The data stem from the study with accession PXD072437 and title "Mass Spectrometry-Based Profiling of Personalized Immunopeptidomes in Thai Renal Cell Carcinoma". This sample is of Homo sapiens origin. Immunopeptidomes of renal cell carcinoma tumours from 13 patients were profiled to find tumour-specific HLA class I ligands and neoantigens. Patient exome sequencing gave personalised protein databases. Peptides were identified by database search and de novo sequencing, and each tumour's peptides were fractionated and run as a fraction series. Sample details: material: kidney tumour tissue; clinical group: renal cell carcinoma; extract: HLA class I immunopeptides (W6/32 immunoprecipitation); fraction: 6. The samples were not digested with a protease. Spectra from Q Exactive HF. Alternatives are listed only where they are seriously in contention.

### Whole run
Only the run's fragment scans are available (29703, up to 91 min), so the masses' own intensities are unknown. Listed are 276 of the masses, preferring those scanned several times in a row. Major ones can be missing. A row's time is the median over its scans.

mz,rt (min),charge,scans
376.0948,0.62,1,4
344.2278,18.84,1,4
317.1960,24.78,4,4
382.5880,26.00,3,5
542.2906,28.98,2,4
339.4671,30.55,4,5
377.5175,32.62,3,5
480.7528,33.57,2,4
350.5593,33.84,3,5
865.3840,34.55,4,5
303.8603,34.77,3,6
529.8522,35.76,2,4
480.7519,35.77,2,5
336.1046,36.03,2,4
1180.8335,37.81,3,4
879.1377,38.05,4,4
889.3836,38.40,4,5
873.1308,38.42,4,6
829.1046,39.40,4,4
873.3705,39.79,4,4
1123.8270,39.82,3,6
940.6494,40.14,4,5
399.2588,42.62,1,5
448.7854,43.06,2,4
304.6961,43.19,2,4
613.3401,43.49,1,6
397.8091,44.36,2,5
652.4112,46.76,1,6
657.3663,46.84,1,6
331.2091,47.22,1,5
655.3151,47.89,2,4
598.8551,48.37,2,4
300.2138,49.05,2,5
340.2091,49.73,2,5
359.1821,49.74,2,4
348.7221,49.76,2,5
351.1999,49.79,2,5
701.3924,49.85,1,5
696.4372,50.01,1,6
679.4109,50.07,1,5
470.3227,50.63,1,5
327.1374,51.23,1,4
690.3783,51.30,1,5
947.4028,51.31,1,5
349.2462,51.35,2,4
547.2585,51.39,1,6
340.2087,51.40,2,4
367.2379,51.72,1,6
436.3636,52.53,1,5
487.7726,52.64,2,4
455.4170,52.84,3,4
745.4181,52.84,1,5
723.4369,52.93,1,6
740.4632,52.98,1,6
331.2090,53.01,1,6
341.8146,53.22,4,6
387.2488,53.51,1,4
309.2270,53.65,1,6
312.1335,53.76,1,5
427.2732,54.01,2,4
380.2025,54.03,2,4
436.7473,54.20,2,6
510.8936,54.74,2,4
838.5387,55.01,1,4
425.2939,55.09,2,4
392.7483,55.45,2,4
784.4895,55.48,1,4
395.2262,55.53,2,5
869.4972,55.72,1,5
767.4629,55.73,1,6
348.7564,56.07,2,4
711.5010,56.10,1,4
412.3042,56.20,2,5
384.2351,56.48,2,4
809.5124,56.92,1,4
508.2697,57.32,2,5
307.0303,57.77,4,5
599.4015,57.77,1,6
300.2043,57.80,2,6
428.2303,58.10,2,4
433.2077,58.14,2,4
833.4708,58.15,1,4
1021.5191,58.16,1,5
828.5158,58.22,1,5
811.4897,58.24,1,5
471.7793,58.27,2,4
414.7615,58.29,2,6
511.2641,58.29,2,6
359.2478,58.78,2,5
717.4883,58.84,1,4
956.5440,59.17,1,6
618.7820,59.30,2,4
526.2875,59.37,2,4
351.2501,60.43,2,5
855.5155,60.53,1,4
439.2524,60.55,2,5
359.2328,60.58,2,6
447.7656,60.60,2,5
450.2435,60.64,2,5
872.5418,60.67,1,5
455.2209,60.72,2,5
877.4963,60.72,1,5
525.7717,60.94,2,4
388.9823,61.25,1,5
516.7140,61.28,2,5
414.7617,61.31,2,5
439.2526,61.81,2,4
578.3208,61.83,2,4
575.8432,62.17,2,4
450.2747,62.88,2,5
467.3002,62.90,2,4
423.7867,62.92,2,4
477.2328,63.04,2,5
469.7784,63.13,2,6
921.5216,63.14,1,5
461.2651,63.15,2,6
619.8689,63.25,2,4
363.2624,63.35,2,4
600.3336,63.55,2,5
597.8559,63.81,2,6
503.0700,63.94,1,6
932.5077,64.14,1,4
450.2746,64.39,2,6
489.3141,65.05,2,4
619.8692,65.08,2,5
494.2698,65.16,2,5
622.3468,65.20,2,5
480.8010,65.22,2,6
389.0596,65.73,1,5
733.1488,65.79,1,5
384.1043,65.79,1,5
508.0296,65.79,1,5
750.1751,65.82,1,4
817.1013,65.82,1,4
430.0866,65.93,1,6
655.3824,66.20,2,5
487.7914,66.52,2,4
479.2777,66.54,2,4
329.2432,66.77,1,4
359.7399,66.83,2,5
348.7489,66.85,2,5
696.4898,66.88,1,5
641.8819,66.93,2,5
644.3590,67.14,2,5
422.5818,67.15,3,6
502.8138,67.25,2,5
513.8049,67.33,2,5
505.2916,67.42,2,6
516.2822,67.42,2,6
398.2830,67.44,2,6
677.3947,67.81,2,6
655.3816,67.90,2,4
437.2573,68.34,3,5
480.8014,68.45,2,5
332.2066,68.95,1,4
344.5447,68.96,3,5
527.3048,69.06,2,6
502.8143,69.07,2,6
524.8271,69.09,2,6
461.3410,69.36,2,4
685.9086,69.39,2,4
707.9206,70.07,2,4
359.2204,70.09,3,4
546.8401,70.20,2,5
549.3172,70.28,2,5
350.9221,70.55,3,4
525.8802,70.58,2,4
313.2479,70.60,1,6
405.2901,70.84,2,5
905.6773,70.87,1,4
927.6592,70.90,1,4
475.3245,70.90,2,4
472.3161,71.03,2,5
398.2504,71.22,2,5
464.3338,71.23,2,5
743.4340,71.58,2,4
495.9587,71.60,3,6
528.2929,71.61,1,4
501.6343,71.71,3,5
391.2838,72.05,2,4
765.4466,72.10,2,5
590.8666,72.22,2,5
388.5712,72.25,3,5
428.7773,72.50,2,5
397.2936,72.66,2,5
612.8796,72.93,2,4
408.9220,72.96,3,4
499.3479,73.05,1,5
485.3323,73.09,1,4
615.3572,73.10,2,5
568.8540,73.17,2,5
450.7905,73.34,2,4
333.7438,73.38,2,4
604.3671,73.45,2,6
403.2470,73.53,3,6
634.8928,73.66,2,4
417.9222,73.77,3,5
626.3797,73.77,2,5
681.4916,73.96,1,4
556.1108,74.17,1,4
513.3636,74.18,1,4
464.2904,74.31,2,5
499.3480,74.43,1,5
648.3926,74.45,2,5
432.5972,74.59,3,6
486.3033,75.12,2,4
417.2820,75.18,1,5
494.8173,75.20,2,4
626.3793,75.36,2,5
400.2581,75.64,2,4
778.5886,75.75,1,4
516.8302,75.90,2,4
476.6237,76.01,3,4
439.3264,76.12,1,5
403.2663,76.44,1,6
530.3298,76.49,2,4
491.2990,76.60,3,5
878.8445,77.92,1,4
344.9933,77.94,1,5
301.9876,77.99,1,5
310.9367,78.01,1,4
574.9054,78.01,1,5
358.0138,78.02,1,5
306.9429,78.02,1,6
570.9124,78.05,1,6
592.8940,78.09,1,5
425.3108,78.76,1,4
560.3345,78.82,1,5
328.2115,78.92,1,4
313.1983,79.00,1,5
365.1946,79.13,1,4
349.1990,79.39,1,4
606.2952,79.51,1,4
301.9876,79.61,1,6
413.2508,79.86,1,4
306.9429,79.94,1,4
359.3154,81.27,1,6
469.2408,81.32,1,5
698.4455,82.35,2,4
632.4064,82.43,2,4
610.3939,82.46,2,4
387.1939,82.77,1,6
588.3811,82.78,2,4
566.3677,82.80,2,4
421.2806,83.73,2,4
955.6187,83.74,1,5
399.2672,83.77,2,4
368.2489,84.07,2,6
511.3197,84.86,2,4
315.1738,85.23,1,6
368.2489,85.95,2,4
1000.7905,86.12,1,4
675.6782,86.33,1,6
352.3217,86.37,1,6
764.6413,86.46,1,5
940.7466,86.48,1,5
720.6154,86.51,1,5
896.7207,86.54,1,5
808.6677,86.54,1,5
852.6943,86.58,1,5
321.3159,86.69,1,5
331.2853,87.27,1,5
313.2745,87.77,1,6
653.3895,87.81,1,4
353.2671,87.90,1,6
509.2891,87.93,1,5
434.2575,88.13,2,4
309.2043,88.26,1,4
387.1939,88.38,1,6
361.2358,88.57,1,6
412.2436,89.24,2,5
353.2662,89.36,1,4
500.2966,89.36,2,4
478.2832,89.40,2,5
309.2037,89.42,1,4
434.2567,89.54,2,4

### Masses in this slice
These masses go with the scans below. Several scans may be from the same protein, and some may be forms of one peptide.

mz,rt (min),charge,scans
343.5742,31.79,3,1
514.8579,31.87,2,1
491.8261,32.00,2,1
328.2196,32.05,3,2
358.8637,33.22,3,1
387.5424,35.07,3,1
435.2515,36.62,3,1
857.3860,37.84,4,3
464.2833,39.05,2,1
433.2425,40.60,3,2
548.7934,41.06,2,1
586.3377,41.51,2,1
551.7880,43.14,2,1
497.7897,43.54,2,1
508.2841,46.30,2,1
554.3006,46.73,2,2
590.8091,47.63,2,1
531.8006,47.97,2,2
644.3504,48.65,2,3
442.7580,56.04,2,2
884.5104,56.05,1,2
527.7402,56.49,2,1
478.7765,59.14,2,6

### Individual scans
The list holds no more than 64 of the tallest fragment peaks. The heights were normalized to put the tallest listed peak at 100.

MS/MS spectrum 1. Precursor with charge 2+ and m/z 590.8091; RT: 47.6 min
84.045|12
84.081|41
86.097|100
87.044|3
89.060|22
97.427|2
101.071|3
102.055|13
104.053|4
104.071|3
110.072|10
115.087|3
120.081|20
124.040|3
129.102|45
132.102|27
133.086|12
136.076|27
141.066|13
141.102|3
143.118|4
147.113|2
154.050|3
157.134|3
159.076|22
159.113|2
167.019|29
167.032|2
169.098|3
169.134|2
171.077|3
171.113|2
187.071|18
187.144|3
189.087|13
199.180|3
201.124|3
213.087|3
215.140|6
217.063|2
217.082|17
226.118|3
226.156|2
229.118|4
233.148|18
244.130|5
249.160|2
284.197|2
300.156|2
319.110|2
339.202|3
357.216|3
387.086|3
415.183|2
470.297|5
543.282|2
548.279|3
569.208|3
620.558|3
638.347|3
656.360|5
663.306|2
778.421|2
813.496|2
Assignment: GELDKIYETL
Certainty: near certain
Source protein: Lariat debranching enzyme (DBR1, Q9UK59)
Explained peaks:
  132.10 y1
  233.15 y2
  638.35 y5
  187.07 b2
  300.16 b3
  415.18 b4
  543.28 b5
  656.36 b6
  215.14 y2-H2O
  159.08 a2
  357.22 int. LDK
  470.30 int. LDKI
  84.05 Imm-E-H2O
  84.08 Imm-K-NH3
  86.10 Imm-L/I
  102.06 Imm-E
  136.08 Imm-Y

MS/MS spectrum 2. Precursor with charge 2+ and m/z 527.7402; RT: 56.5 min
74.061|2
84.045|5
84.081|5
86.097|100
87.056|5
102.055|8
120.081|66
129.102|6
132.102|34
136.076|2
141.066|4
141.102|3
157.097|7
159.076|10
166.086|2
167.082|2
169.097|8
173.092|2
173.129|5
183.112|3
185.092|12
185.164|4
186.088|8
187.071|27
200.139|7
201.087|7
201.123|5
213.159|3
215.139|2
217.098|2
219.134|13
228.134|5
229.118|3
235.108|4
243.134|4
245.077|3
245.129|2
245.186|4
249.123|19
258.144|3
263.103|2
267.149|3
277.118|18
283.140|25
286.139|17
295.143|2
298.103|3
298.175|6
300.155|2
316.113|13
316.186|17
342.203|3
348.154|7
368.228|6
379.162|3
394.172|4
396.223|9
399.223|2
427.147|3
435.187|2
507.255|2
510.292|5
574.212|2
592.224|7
Assignment: FEAEDFPSL
Certainty: near certain
Source protein: Vasculin (GPBP1, Q86WP2)
Explained peaks:
  132.10 y1
  219.13 y2
  316.19 y3
  277.12 b2
  348.15 b3
  592.22 b5
  201.12 y2-H2O
  298.18 y3-H2O
  574.21 b5-H2O
  249.12 a2
  157.10 int. PS-CO
  167.08 int. PS-H2O
  173.09 int. EA-CO
  185.09 int. PS
  201.09 int. EA
  235.11 int. DF-CO
  245.08 int. ED
  245.13 int. FP
  263.10 int. DF
  298.10 int. AED-H2O
  316.11 int. AED
  84.05 Imm-E-H2O
  86.10 Imm-L/I
  102.06 Imm-E
  120.08 Imm-F

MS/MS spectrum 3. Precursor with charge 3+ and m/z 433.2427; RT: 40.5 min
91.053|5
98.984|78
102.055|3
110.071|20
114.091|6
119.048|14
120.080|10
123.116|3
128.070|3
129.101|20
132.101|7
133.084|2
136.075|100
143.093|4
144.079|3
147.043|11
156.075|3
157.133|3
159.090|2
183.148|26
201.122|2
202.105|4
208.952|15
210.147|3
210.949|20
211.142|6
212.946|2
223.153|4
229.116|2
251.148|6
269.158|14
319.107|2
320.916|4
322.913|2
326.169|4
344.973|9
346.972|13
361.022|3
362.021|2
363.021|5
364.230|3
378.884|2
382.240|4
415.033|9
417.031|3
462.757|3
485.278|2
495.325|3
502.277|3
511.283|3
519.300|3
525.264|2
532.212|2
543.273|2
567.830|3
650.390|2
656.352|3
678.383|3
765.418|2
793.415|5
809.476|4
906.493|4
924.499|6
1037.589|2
Assignment: YPLDGEKILHI
Certainty: near certain
Source protein: Actin-related protein 10 (ACTR10, Q9NZ32)
Explained peaks:
  132.10 y1
  269.16 y2
  382.24 y3
  495.33 y4
  809.48 y7
  924.50 y8
  462.76 y8^2
  1037.59 y9
  519.30 y9^2
  567.83 y10^2
  378.88 y10^3
  114.09 y1-H2O
  251.15 y2-H2O
  364.23 y3-H2O
  906.49 y8-H2O
  326.17 int. PLD
  102.06 Imm-E
  110.07 Imm-H
  136.08 Imm-Y

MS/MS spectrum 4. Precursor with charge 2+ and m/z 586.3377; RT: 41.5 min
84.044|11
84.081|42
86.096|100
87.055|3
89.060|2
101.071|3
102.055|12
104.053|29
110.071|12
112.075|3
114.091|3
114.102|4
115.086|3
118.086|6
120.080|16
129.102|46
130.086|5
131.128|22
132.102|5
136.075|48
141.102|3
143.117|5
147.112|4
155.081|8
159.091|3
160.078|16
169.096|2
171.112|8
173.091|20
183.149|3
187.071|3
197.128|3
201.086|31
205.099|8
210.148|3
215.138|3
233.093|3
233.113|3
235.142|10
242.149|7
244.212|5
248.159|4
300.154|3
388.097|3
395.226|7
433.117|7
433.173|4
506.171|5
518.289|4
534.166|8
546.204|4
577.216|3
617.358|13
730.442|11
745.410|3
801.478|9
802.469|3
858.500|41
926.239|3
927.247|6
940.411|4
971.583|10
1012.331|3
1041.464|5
Assignment: AEIGAIVRETL
Certainty: near certain
Source protein: Exocyst complex component 3-like protein 4 (EXOC3L4, Q17RC7)
Explained peaks:
  132.10 y1
  518.29 y4
  617.36 y5
  730.44 y6
  801.48 y7
  858.50 y8
  971.58 y9
  201.09 b2
  114.09 y1-H2O
  215.14 y2-H2O
  173.09 a2
  242.15 int. IGA
  300.15 int. EIG
  84.04 Imm-E-H2O
  86.10 Imm-L/I
  102.06 Imm-E

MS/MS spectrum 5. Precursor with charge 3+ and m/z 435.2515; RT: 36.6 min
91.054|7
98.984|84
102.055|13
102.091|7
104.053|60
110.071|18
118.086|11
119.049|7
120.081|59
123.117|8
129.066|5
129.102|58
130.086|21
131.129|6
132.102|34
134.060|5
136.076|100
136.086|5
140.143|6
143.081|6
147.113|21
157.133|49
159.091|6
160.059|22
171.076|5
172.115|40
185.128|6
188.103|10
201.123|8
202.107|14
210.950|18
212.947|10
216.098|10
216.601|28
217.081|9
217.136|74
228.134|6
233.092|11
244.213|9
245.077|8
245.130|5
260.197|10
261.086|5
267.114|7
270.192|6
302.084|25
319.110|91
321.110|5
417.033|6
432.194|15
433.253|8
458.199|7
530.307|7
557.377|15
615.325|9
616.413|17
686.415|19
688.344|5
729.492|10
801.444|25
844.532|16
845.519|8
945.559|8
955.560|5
Assignment: MINTDLSRILK
Certainty: near certain
Source protein: Large ribosomal subunit protein uL4 (RPL4, P36578)
Explained peaks:
  147.11 y1
  260.20 y2
  616.41 y5
  729.49 y6
  844.53 y7
  945.56 y8
  530.31 y9^2
  245.13 b2
  688.34 b6
  129.10 y1-H2O
  130.09 y1-NH3
  217.14 a2
  104.05 Imm-M

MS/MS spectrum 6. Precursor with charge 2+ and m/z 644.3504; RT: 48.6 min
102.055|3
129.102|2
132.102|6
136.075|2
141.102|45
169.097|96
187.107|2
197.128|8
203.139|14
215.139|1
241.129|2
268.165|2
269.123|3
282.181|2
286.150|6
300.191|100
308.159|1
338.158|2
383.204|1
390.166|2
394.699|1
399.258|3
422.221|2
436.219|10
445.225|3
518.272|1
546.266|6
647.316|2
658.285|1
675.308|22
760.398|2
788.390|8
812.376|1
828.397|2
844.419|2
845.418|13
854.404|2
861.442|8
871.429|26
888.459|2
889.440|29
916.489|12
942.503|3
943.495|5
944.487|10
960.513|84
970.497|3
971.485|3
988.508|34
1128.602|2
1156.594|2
Assignment: REPYELTVPAL
Certainty: near certain
Source protein: RNA-binding protein with multiple splicing (RBPMS, Q93062)
Explained peaks:
  132.10 y1
  203.14 y2
  300.19 y3
  399.26 y4
  286.15 b2
  383.20 b3
  546.27 b4
  675.31 b5
  338.16 b5^2
  788.39 b6
  394.70 b6^2
  889.44 b7
  445.23 b7^2
  988.51 b8
  1156.59 b10
  282.18 y3-H2O
  269.12 b2-NH3
  658.29 b5-NH3
  871.43 b7-H2O
  436.22 b7-H2O^2
  970.50 b8-H2O
  971.49 b8-NH3
  518.27 a4
  647.32 a5
  760.40 a6
  861.44 a7
  960.51 a8
  1128.60 a10
  141.10 int. PA-CO
  169.10 int. PA
  197.13 int. VP
  215.14 int. LT
  268.17 int. VPA
  390.17 int. EPY
  102.06 Imm-E
  136.08 Imm-Y

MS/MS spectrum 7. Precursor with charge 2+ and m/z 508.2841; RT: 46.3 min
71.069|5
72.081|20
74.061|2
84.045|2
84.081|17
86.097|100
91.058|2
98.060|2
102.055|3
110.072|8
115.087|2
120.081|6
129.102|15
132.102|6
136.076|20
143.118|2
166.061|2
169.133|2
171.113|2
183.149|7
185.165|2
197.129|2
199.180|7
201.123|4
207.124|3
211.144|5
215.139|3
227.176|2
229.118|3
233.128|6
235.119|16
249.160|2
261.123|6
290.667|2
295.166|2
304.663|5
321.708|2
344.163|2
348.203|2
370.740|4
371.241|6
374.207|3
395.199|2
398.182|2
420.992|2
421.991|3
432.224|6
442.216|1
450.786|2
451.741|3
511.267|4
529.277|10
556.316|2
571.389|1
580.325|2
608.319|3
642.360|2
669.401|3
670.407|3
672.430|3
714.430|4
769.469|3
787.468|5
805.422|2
Assignment: LPYLPHYI
Certainty: near certain
Source protein: Protein transport protein Sec16A (SEC16A, O15027)
Explained peaks:
  132.10 y1
  295.17 y2
  432.22 y3
  529.28 y4
  642.36 y5
  805.42 y6
  451.74 y7^2
  211.14 b2
  374.21 b3
  511.27 y4-H2O
  183.15 a2
  207.12 int. PH-CO
  233.13 int. PY-CO
  235.12 int. PH
  261.12 int. PY
  348.20 int. LPH
  398.18 int. PHY
  608.32 int. PYLPH
  86.10 Imm-L/I
  110.07 Imm-H
  136.08 Imm-Y

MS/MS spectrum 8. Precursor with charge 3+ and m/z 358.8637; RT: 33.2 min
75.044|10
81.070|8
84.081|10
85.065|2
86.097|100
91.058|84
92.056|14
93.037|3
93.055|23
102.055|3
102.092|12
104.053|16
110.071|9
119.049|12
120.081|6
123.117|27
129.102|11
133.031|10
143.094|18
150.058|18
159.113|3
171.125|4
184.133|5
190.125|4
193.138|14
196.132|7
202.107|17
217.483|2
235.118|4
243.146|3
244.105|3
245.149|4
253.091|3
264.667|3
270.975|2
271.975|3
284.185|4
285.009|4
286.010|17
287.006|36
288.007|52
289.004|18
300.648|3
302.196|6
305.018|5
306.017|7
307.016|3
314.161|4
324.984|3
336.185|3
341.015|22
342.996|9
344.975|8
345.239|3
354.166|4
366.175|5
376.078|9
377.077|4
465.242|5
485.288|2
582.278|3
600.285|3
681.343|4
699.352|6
Assignment: HPHDLVILM
Certainty: near certain
Source protein: Tetratricopeptide repeat protein 17 (TTC17, Q96AE7)
Explained peaks:
  150.06 y1
  235.12 b2
  244.11 b4^2
  600.29 b5
  300.65 b5^2
  699.35 b6
  354.17 b3-H2O
  582.28 b5-H2O
  681.34 b6-H2O
  366.18 int. HDL
  465.24 int. HDLV
  86.10 Imm-L/I
  104.05 Imm-M
  110.07 Imm-H

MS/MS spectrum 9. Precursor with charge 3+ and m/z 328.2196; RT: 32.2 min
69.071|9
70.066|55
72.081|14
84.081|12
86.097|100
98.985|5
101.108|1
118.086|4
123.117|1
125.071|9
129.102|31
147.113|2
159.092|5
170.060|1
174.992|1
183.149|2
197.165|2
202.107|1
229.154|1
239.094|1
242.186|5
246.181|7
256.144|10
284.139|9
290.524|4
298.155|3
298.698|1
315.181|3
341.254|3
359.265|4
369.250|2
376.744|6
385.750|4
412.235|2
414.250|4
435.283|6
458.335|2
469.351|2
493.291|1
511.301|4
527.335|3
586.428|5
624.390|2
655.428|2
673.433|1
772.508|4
Assignment: IPWKVLKV
Certainty: near certain
Source protein: Endonuclease domain-containing 1 protein (ENDOD1, O94919)
Explained peaks:
  118.09 y1
  246.18 y2
  359.27 y3
  458.34 y4
  586.43 y5
  772.51 y6
  435.28 y7^2
  290.52 y7^3
  624.39 b5
  229.15 y2-NH3
  341.25 y3-H2O
  183.15 a2
  242.19 int. LK
  256.14 int. PW-CO
  284.14 int. PW
  315.18 int. WK
  412.24 int. PWK
  414.25 int. WKV
  469.35 int. KVLK
  511.30 int. PWKV
  527.34 int. WKVL
  70.07 Imm-P
  72.08 Imm-V
  84.08 Imm-K-NH3
  86.10 Imm-L/I
  101.11 Imm-K
  159.09 Imm-W

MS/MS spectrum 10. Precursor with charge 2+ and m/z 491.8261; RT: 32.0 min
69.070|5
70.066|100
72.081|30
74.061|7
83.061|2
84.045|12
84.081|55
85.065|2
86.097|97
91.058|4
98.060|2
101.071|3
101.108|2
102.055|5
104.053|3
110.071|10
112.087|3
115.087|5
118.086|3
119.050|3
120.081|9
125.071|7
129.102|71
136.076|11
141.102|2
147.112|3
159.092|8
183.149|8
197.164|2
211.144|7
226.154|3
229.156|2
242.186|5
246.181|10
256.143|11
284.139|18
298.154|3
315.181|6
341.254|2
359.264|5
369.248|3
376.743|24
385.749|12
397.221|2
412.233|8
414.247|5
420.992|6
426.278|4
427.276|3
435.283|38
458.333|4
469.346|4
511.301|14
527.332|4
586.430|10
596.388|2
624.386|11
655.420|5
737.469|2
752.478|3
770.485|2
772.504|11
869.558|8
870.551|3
The same neutral mass as scan 9, at another charge and at about the same time. Recurring here: that scan's b5, y1, y2, y3, y4, y5, y6 and y7^2.
Assignment: IPWKVLKV
Certainty: near certain
Source protein: Endonuclease domain-containing 1 protein (ENDOD1, O94919)
Explained peaks:
  118.09 y1
  246.18 y2
  359.26 y3
  458.33 y4
  586.43 y5
  772.50 y6
  869.56 y7
  435.28 y7^2
  211.14 b2
  397.22 b3
  624.39 b5
  737.47 b6
  229.16 y2-NH3
  341.25 y3-H2O
  183.15 a2
  596.39 a5
  242.19 int. LK
  256.14 int. PW-CO
  284.14 int. PW
  315.18 int. WK
  412.23 int. PWK
  414.25 int. WKV
  469.35 int. KVLK
  511.30 int. PWKV
  527.33 int. WKVL
  752.48 int. PWKVLK
  70.07 Imm-P
  72.08 Imm-V
  84.08 Imm-K-NH3
  86.10 Imm-L/I
  101.11 Imm-K
  159.09 Imm-W

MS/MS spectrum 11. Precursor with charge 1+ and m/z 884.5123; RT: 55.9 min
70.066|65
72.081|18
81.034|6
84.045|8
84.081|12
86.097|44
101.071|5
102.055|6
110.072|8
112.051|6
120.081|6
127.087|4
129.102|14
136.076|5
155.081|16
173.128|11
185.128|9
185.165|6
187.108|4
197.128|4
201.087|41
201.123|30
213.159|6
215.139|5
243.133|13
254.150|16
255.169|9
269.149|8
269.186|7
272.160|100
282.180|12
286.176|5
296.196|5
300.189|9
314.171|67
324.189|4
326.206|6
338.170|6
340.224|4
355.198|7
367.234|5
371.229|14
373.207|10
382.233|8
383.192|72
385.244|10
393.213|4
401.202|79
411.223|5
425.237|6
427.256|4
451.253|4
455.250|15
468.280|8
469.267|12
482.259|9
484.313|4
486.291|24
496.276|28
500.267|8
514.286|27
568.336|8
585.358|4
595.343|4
Assignment: SLAELVPGV
Certainty: very likely
Source protein: Intraflagellar transport protein 140 homolog (IFT140, Q96RY7)
Explained peaks:
  371.23 y4
  484.31 y5
  201.12 b2
  272.16 b3
  401.20 b4
  514.29 b5
  254.15 y3-H2O
  383.19 b4-H2O
  496.28 b5-H2O
  595.34 b6-H2O
  173.13 a2
  373.21 a4
  486.29 a5
  127.09 int. PG-CO
  155.08 int. PG
  185.13 int. LA
  185.17 int. LV-CO
  197.13 int. VP
  201.09 int. AE
  213.16 int. LV
  215.14 int. EL-CO
  243.13 int. EL
  314.17 int. LAE
  367.23 int. LVPG
  427.26 int. LAEL
  70.07 Imm-P
  72.08 Imm-V
  84.05 Imm-E-H2O
  86.10 Imm-L/I
  102.06 Imm-E

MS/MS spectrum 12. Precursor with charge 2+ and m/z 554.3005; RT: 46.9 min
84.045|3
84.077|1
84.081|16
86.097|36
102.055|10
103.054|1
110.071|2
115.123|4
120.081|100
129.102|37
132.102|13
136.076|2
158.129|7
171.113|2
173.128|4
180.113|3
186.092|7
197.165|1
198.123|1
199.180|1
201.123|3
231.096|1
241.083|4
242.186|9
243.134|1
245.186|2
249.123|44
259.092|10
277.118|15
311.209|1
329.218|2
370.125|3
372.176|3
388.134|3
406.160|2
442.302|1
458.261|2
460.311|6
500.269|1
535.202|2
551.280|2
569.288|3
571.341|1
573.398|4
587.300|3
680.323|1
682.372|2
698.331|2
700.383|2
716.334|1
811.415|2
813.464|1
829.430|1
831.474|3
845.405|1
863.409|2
Assignment: FEEELKSLL
Certainty: near certain
Source protein: Probable ATP-dependent RNA helicase DDX56 (DDX56, Q9NY93)
Explained peaks:
  132.10 y1
  245.19 y2
  460.31 y4
  573.40 y5
  831.47 y7
  277.12 b2
  406.16 b3
  535.20 b4
  863.41 b7
  442.30 y4-H2O
  813.46 y7-H2O
  845.41 b7-H2O
  249.12 a2
  173.13 int. SL-CO
  201.12 int. SL
  231.10 int. EE-CO
  241.08 int. EE-H2O
  242.19 int. LK
  243.13 int. EL
  259.09 int. EE
  311.21 int. LKS-H2O
  329.22 int. LKS
  370.13 int. EEE-H2O
  372.18 int. EEL
  388.13 int. EEE
  458.26 int. ELKS
  500.27 int. EELK
  84.05 Imm-E-H2O
  84.08 Imm-K-NH3
  86.10 Imm-L/I
  102.06 Imm-E
  120.08 Imm-F

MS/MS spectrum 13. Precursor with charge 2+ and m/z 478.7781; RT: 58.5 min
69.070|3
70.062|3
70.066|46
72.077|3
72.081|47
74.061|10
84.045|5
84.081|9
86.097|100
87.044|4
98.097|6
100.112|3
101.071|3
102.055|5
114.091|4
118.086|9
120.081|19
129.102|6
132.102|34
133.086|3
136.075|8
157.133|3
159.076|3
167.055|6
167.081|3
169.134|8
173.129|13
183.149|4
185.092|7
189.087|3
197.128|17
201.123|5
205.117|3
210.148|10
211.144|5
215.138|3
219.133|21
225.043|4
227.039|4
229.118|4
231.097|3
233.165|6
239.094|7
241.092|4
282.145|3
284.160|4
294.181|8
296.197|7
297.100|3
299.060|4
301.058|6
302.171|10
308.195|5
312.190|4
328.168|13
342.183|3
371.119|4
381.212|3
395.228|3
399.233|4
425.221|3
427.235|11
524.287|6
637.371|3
Assignment: VPVMPLTSI
Certainty: near certain
Source protein: Zinc finger CCCH domain-containing protein 7A (ZC3H7A, Q8IWR0)
Explained peaks:
  132.10 y1
  219.13 y2
  197.13 b2
  296.20 b3
  427.24 b4
  524.29 b5
  637.37 b6
  114.09 y1-H2O
  201.12 y2-H2O
  302.17 y3-H2O
  169.13 a2
  183.15 int. PL-CO
  189.09 int. TS
  211.14 int. PL
  215.14 int. LT
  294.18 int. PLT-H2O
  312.19 int. PLT
  328.17 int. PVM
  342.18 int. MPL
  425.22 int. PVMP
  70.07 Imm-P
  72.08 Imm-V
  74.06 Imm-T
  86.10 Imm-L/I

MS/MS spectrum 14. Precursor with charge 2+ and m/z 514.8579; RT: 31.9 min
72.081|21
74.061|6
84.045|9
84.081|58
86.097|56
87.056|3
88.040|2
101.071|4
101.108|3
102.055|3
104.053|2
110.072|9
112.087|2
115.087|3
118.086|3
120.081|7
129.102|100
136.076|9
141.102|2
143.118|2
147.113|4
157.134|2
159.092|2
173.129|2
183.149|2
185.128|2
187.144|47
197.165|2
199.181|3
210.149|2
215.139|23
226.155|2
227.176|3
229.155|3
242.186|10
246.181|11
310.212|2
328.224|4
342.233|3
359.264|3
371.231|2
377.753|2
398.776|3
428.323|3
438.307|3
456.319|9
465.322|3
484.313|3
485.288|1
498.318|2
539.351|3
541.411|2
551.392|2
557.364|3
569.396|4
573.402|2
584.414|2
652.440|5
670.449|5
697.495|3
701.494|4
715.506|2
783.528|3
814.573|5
Assignment: TLLKTIIKV
Certainty: near certain
Source protein: Coiled-coil and C2 domain-containing protein 2A (CC2D2A, Q9P2K1)
Explained peaks:
  118.09 y1
  246.18 y2
  359.26 y3
  573.40 y5
  701.49 y6
  814.57 y7
  215.14 b2
  328.22 b3
  456.32 b4
  557.36 b5
  670.45 b6
  783.53 b7
  229.16 y2-NH3
  310.21 b3-H2O
  438.31 b4-H2O
  539.35 b5-H2O
  652.44 b6-H2O
  74.06 a1
  187.14 a2
  428.32 a4
  199.18 int. LL-CO
  227.18 int. LL
  242.19 int. LK
  72.08 Imm-V
  84.08 Imm-K-NH3
  86.10 Imm-L/I
  101.11 Imm-K

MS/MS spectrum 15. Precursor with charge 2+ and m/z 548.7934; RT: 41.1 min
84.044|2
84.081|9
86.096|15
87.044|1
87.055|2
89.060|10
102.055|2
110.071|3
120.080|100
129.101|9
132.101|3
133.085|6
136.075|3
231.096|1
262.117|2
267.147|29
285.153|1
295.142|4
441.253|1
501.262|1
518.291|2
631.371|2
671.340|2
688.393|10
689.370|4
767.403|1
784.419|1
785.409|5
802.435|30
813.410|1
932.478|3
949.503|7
Assignment: FFNGLRTEL
Certainty: near certain
Source protein: Dehydrogenase/reductase SDR family member 7 (DHRS7, Q9Y394)
Explained peaks:
  132.10 y1
  518.29 y4
  631.37 y5
  688.39 y6
  802.44 y7
  949.50 y8
  295.14 b2
  501.26 y4-NH3
  784.42 y7-H2O
  785.41 y7-NH3
  932.48 y8-NH3
  267.15 a2
  231.10 int. TE
  262.12 int. FN
  285.15 int. NGL
  441.25 int. NGLR
  84.04 Imm-E-H2O
  86.10 Imm-L/I
  87.06 Imm-N
  102.06 Imm-E
  120.08 Imm-F

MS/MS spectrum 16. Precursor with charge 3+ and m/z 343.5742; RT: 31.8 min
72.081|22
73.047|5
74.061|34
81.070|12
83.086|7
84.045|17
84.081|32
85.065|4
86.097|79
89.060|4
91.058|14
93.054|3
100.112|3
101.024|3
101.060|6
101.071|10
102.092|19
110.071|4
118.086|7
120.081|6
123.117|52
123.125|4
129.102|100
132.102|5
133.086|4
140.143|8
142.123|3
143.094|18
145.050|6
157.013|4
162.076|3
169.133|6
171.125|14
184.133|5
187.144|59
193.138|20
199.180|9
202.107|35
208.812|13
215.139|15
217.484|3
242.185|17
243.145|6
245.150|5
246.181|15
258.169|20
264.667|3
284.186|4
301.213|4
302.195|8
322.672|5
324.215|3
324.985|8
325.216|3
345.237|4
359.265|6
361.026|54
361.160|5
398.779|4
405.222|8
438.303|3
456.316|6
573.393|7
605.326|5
Same neutral mass as scan 14, in a different charge state and at about the same time. The peaks in common include that scan's b2, b4, y1, y2, y3 and y5.
Assignment: TLLKTIIKV
Certainty: very likely
Source protein: Coiled-coil and C2 domain-containing protein 2A (CC2D2A, Q9P2K1)
Explained peaks:
  118.09 y1
  246.18 y2
  359.27 y3
  573.39 y5
  215.14 b2
  456.32 b4
  438.30 b4-H2O
  74.06 a1
  187.14 a2
  72.08 Imm-V
  84.08 Imm-K-NH3
  86.10 Imm-L/I

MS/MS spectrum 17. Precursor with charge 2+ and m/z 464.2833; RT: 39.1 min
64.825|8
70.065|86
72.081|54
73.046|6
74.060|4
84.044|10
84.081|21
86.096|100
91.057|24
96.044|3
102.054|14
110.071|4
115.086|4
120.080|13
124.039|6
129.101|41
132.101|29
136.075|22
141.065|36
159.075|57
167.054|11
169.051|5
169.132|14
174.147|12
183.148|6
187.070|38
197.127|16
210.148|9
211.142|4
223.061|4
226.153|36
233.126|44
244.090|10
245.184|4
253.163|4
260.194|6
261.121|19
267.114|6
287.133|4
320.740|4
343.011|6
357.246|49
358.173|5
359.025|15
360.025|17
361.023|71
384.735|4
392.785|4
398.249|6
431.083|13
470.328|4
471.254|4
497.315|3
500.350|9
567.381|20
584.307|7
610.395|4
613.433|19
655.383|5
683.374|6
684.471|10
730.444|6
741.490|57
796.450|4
Assignment: GEGALRVLL
Certainty: near certain
Source protein: Uncharacterized protein C17orf113 (C17orf113, A0A1B0GUU1)
Explained peaks:
  132.10 y1
  245.18 y2
  500.35 y4
  613.43 y5
  684.47 y6
  741.49 y7
  187.07 b2
  244.09 b3
  584.31 b6
  683.37 b7
  159.08 a2
  655.38 a7
  398.25 int. GALR
  72.08 Imm-V
  84.04 Imm-E-H2O
  86.10 Imm-L/I
  102.05 Imm-E

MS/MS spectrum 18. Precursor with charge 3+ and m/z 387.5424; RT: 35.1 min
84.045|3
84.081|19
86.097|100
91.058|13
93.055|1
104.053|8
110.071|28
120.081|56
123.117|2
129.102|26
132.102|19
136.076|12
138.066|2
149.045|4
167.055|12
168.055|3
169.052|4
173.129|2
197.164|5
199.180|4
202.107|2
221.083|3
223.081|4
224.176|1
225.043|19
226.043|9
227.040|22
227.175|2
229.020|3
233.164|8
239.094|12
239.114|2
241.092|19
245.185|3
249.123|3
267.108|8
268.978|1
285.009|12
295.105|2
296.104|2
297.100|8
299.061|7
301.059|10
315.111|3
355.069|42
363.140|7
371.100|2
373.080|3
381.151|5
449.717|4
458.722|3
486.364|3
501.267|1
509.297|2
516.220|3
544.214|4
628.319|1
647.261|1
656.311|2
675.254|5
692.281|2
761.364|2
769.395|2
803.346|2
Assignment: HENYMKILL
Certainty: near certain
Source protein: Protein-L-isoaspartate O-methyltransferase domain-containing protein 1 (PCMTD1, Q96MG8)
Explained peaks:
  132.10 y1
  245.19 y2
  486.36 y4
  267.11 b2
  381.15 b3
  544.21 b4
  675.25 b5
  803.35 b6
  458.72 b7^2
  227.18 y2-H2O
  363.14 b3-H2O
  449.72 b7-H2O^2
  239.11 a2
  516.22 a4
  647.26 a5
  84.05 Imm-E-H2O
  84.08 Imm-K-NH3
  86.10 Imm-L/I
  104.05 Imm-M
  110.07 Imm-H
  136.08 Imm-Y

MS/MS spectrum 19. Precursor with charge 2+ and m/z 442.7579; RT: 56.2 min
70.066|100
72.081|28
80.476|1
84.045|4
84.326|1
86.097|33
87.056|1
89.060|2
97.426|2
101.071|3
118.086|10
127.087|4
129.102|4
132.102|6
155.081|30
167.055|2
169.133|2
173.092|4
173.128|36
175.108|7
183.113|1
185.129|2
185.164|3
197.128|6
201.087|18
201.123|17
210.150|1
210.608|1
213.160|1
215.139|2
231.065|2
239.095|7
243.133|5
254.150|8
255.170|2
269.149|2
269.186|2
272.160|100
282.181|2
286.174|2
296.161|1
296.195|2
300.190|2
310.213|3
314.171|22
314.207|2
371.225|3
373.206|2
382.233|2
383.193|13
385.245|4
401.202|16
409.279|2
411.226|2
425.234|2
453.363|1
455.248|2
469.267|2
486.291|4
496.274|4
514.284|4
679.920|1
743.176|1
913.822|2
The same neutral mass as scan 11, in a different charge state and at about the same time. The peaks in common include scan 11's b2, b3, b4, b5 and y4.
Assignment: SLAELVPGV
Certainty: near certain
Source protein: Intraflagellar transport protein 140 homolog (IFT140, Q96RY7)
Explained peaks:
  118.09 y1
  175.11 y2
  371.23 y4
  201.12 b2
  272.16 b3
  401.20 b4
  514.28 b5
  183.11 b2-H2O
  254.15 b3-H2O
  383.19 b4-H2O
  496.27 b5-H2O
  173.13 a2
  373.21 a4
  486.29 a5
  127.09 int. PG-CO
  155.08 int. PG
  169.13 int. VP-CO
  173.09 int. AE-CO
  185.13 int. LA
  185.16 int. LV-CO
  197.13 int. VP
  201.09 int. AE
  213.16 int. LV
  215.14 int. EL-CO
  243.13 int. EL
  296.16 int. LAE-H2O
  310.21 int. LVP
  314.17 int. LAE
  70.07 Imm-P
  72.08 Imm-V
  84.05 Imm-E-H2O
  86.10 Imm-L/I

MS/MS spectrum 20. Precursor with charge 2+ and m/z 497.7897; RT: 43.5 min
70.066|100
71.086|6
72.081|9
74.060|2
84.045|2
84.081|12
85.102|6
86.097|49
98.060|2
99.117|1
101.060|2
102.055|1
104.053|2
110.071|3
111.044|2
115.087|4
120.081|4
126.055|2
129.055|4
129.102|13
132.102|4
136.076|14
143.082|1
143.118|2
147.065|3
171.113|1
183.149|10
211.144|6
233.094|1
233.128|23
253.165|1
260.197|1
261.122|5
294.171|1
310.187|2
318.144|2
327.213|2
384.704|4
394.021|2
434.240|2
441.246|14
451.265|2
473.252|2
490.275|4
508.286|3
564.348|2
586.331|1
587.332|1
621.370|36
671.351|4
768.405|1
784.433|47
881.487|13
Assignment: LPYGLRYI
Certainty: near certain
Source protein: Ras GTPase-activating-like protein IQGAP2 (IQGAP2, Q13576)
Explained peaks:
  132.10 y1
  451.27 y3
  564.35 y4
  621.37 y5
  784.43 y6
  881.49 y7
  441.25 y7^2
  211.14 b2
  434.24 y3-NH3
  183.15 a2
  143.12 int. GL-CO
  171.11 int. GL
  233.13 int. PY-CO
  261.12 int. PY
  318.14 int. PYG
  327.21 int. GLR
  490.28 int. YGLR
  587.33 int. PYGLR
  70.07 Imm-P
  86.10 Imm-L/I
  136.08 Imm-Y

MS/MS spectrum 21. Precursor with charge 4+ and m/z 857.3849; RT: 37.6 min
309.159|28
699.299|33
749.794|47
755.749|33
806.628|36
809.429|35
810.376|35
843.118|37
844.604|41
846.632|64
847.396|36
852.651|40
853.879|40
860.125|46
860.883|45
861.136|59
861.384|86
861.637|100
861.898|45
Assignment: unassigned

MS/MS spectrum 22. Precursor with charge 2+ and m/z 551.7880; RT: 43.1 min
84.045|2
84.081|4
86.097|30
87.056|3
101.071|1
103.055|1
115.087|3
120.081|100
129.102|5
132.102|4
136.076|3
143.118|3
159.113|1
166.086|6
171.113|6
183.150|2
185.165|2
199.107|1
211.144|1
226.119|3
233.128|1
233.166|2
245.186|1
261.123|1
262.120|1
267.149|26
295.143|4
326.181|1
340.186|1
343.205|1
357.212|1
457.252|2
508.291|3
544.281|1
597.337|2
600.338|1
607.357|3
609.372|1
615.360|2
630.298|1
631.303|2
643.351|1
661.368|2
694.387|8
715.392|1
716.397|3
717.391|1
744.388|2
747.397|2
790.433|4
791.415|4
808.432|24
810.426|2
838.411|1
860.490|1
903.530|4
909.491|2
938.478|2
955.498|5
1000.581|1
Assignment: FFNSVRSVF
Certainty: near certain
Source protein: Interferon-induced protein 44 (IFI44, Q8TCB0)
Explained peaks:
  166.09 y1
  508.29 y4
  607.36 y5
  694.39 y6
  808.43 y7
  955.50 y8
  295.14 b2
  938.48 y8-NH3
  267.15 a2
  262.12 int. FN
  457.25 int. NSVR
  87.06 Imm-N
  120.08 Imm-F

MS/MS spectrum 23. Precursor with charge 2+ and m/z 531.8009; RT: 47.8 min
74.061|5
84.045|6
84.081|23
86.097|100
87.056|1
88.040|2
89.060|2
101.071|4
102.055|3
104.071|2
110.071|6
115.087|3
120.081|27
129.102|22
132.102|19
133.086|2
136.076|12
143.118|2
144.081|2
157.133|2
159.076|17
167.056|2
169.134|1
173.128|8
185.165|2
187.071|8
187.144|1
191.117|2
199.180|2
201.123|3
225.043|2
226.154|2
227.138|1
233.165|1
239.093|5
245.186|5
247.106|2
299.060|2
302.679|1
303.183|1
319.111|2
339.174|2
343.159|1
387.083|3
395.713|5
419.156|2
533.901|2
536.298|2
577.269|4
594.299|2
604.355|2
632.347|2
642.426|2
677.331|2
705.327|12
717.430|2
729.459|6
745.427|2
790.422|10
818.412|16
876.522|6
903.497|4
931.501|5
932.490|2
Assignment: DAFSRQLLI
Certainty: near certain
Source protein: Metalloendopeptidase OMA1, mitochondrial (OMA1, Q96E52)
Explained peaks:
  132.10 y1
  245.19 y2
  642.43 y5
  729.46 y6
  876.52 y7
  187.07 b2
  577.27 b5
  705.33 b6
  818.41 b7
  931.50 b8
  88.04 a1
  159.08 a2
  677.33 a6
  790.42 a7
  903.50 a8
  84.05 Imm-Q-NH3
  86.10 Imm-L/I
  101.07 Imm-Q
  120.08 Imm-F

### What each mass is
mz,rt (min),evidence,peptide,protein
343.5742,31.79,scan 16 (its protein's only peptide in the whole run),TLLKTIIKV,CC2D2A (rests on one peptide)
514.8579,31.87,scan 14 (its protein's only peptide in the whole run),TLLKTIIKV,CC2D2A (rests on one peptide)
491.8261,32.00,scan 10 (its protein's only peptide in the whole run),IPWKVLKV,ENDOD1 (rests on one peptide)
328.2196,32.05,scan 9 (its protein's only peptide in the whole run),IPWKVLKV,ENDOD1 (rests on one peptide)
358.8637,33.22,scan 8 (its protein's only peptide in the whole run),HPHDLVILM,TTC17 (rests on one peptide)
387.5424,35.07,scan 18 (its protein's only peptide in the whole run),HENYMKILL,PCMTD1 (rests on one peptide)
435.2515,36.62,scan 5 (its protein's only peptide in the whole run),MINTDLSRILK,RPL4 (rests on one peptide)
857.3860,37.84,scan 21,unknown,-
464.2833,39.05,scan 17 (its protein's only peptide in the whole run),GEGALRVLL,C17orf113 (rests on one peptide)
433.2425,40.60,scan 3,YPLDGEKILHI,ACTR10
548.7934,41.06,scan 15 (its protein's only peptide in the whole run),FFNGLRTEL,DHRS7 (rests on one peptide)
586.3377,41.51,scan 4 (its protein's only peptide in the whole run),AEIGAIVRETL,EXOC3L4 (rests on one peptide)
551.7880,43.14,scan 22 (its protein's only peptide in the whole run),FFNSVRSVF,IFI44 (rests on one peptide)
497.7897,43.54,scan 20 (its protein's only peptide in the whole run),LPYGLRYI,IQGAP2 (rests on one peptide)
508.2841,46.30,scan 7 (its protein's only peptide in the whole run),LPYLPHYI,SEC16A (rests on one peptide)
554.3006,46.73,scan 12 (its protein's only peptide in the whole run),FEEELKSLL,DDX56 (rests on one peptide)
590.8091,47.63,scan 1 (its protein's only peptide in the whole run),GELDKIYETL,DBR1 (rests on one peptide)
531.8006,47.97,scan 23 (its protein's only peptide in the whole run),DAFSRQLLI,OMA1 (rests on one peptide)
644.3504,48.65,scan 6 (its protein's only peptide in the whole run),REPYELTVPAL,RBPMS (rests on one peptide)
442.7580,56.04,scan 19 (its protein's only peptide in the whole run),SLAELVPGV,IFT140 (rests on one peptide)
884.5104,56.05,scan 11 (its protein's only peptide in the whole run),SLAELVPGV,IFT140 (rests on one peptide)
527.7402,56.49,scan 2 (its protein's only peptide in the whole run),FEAEDFPSL,GPBP1 (rests on one peptide)
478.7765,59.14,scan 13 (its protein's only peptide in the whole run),VPVMPLTSI,ZC3H7A (rests on one peptide)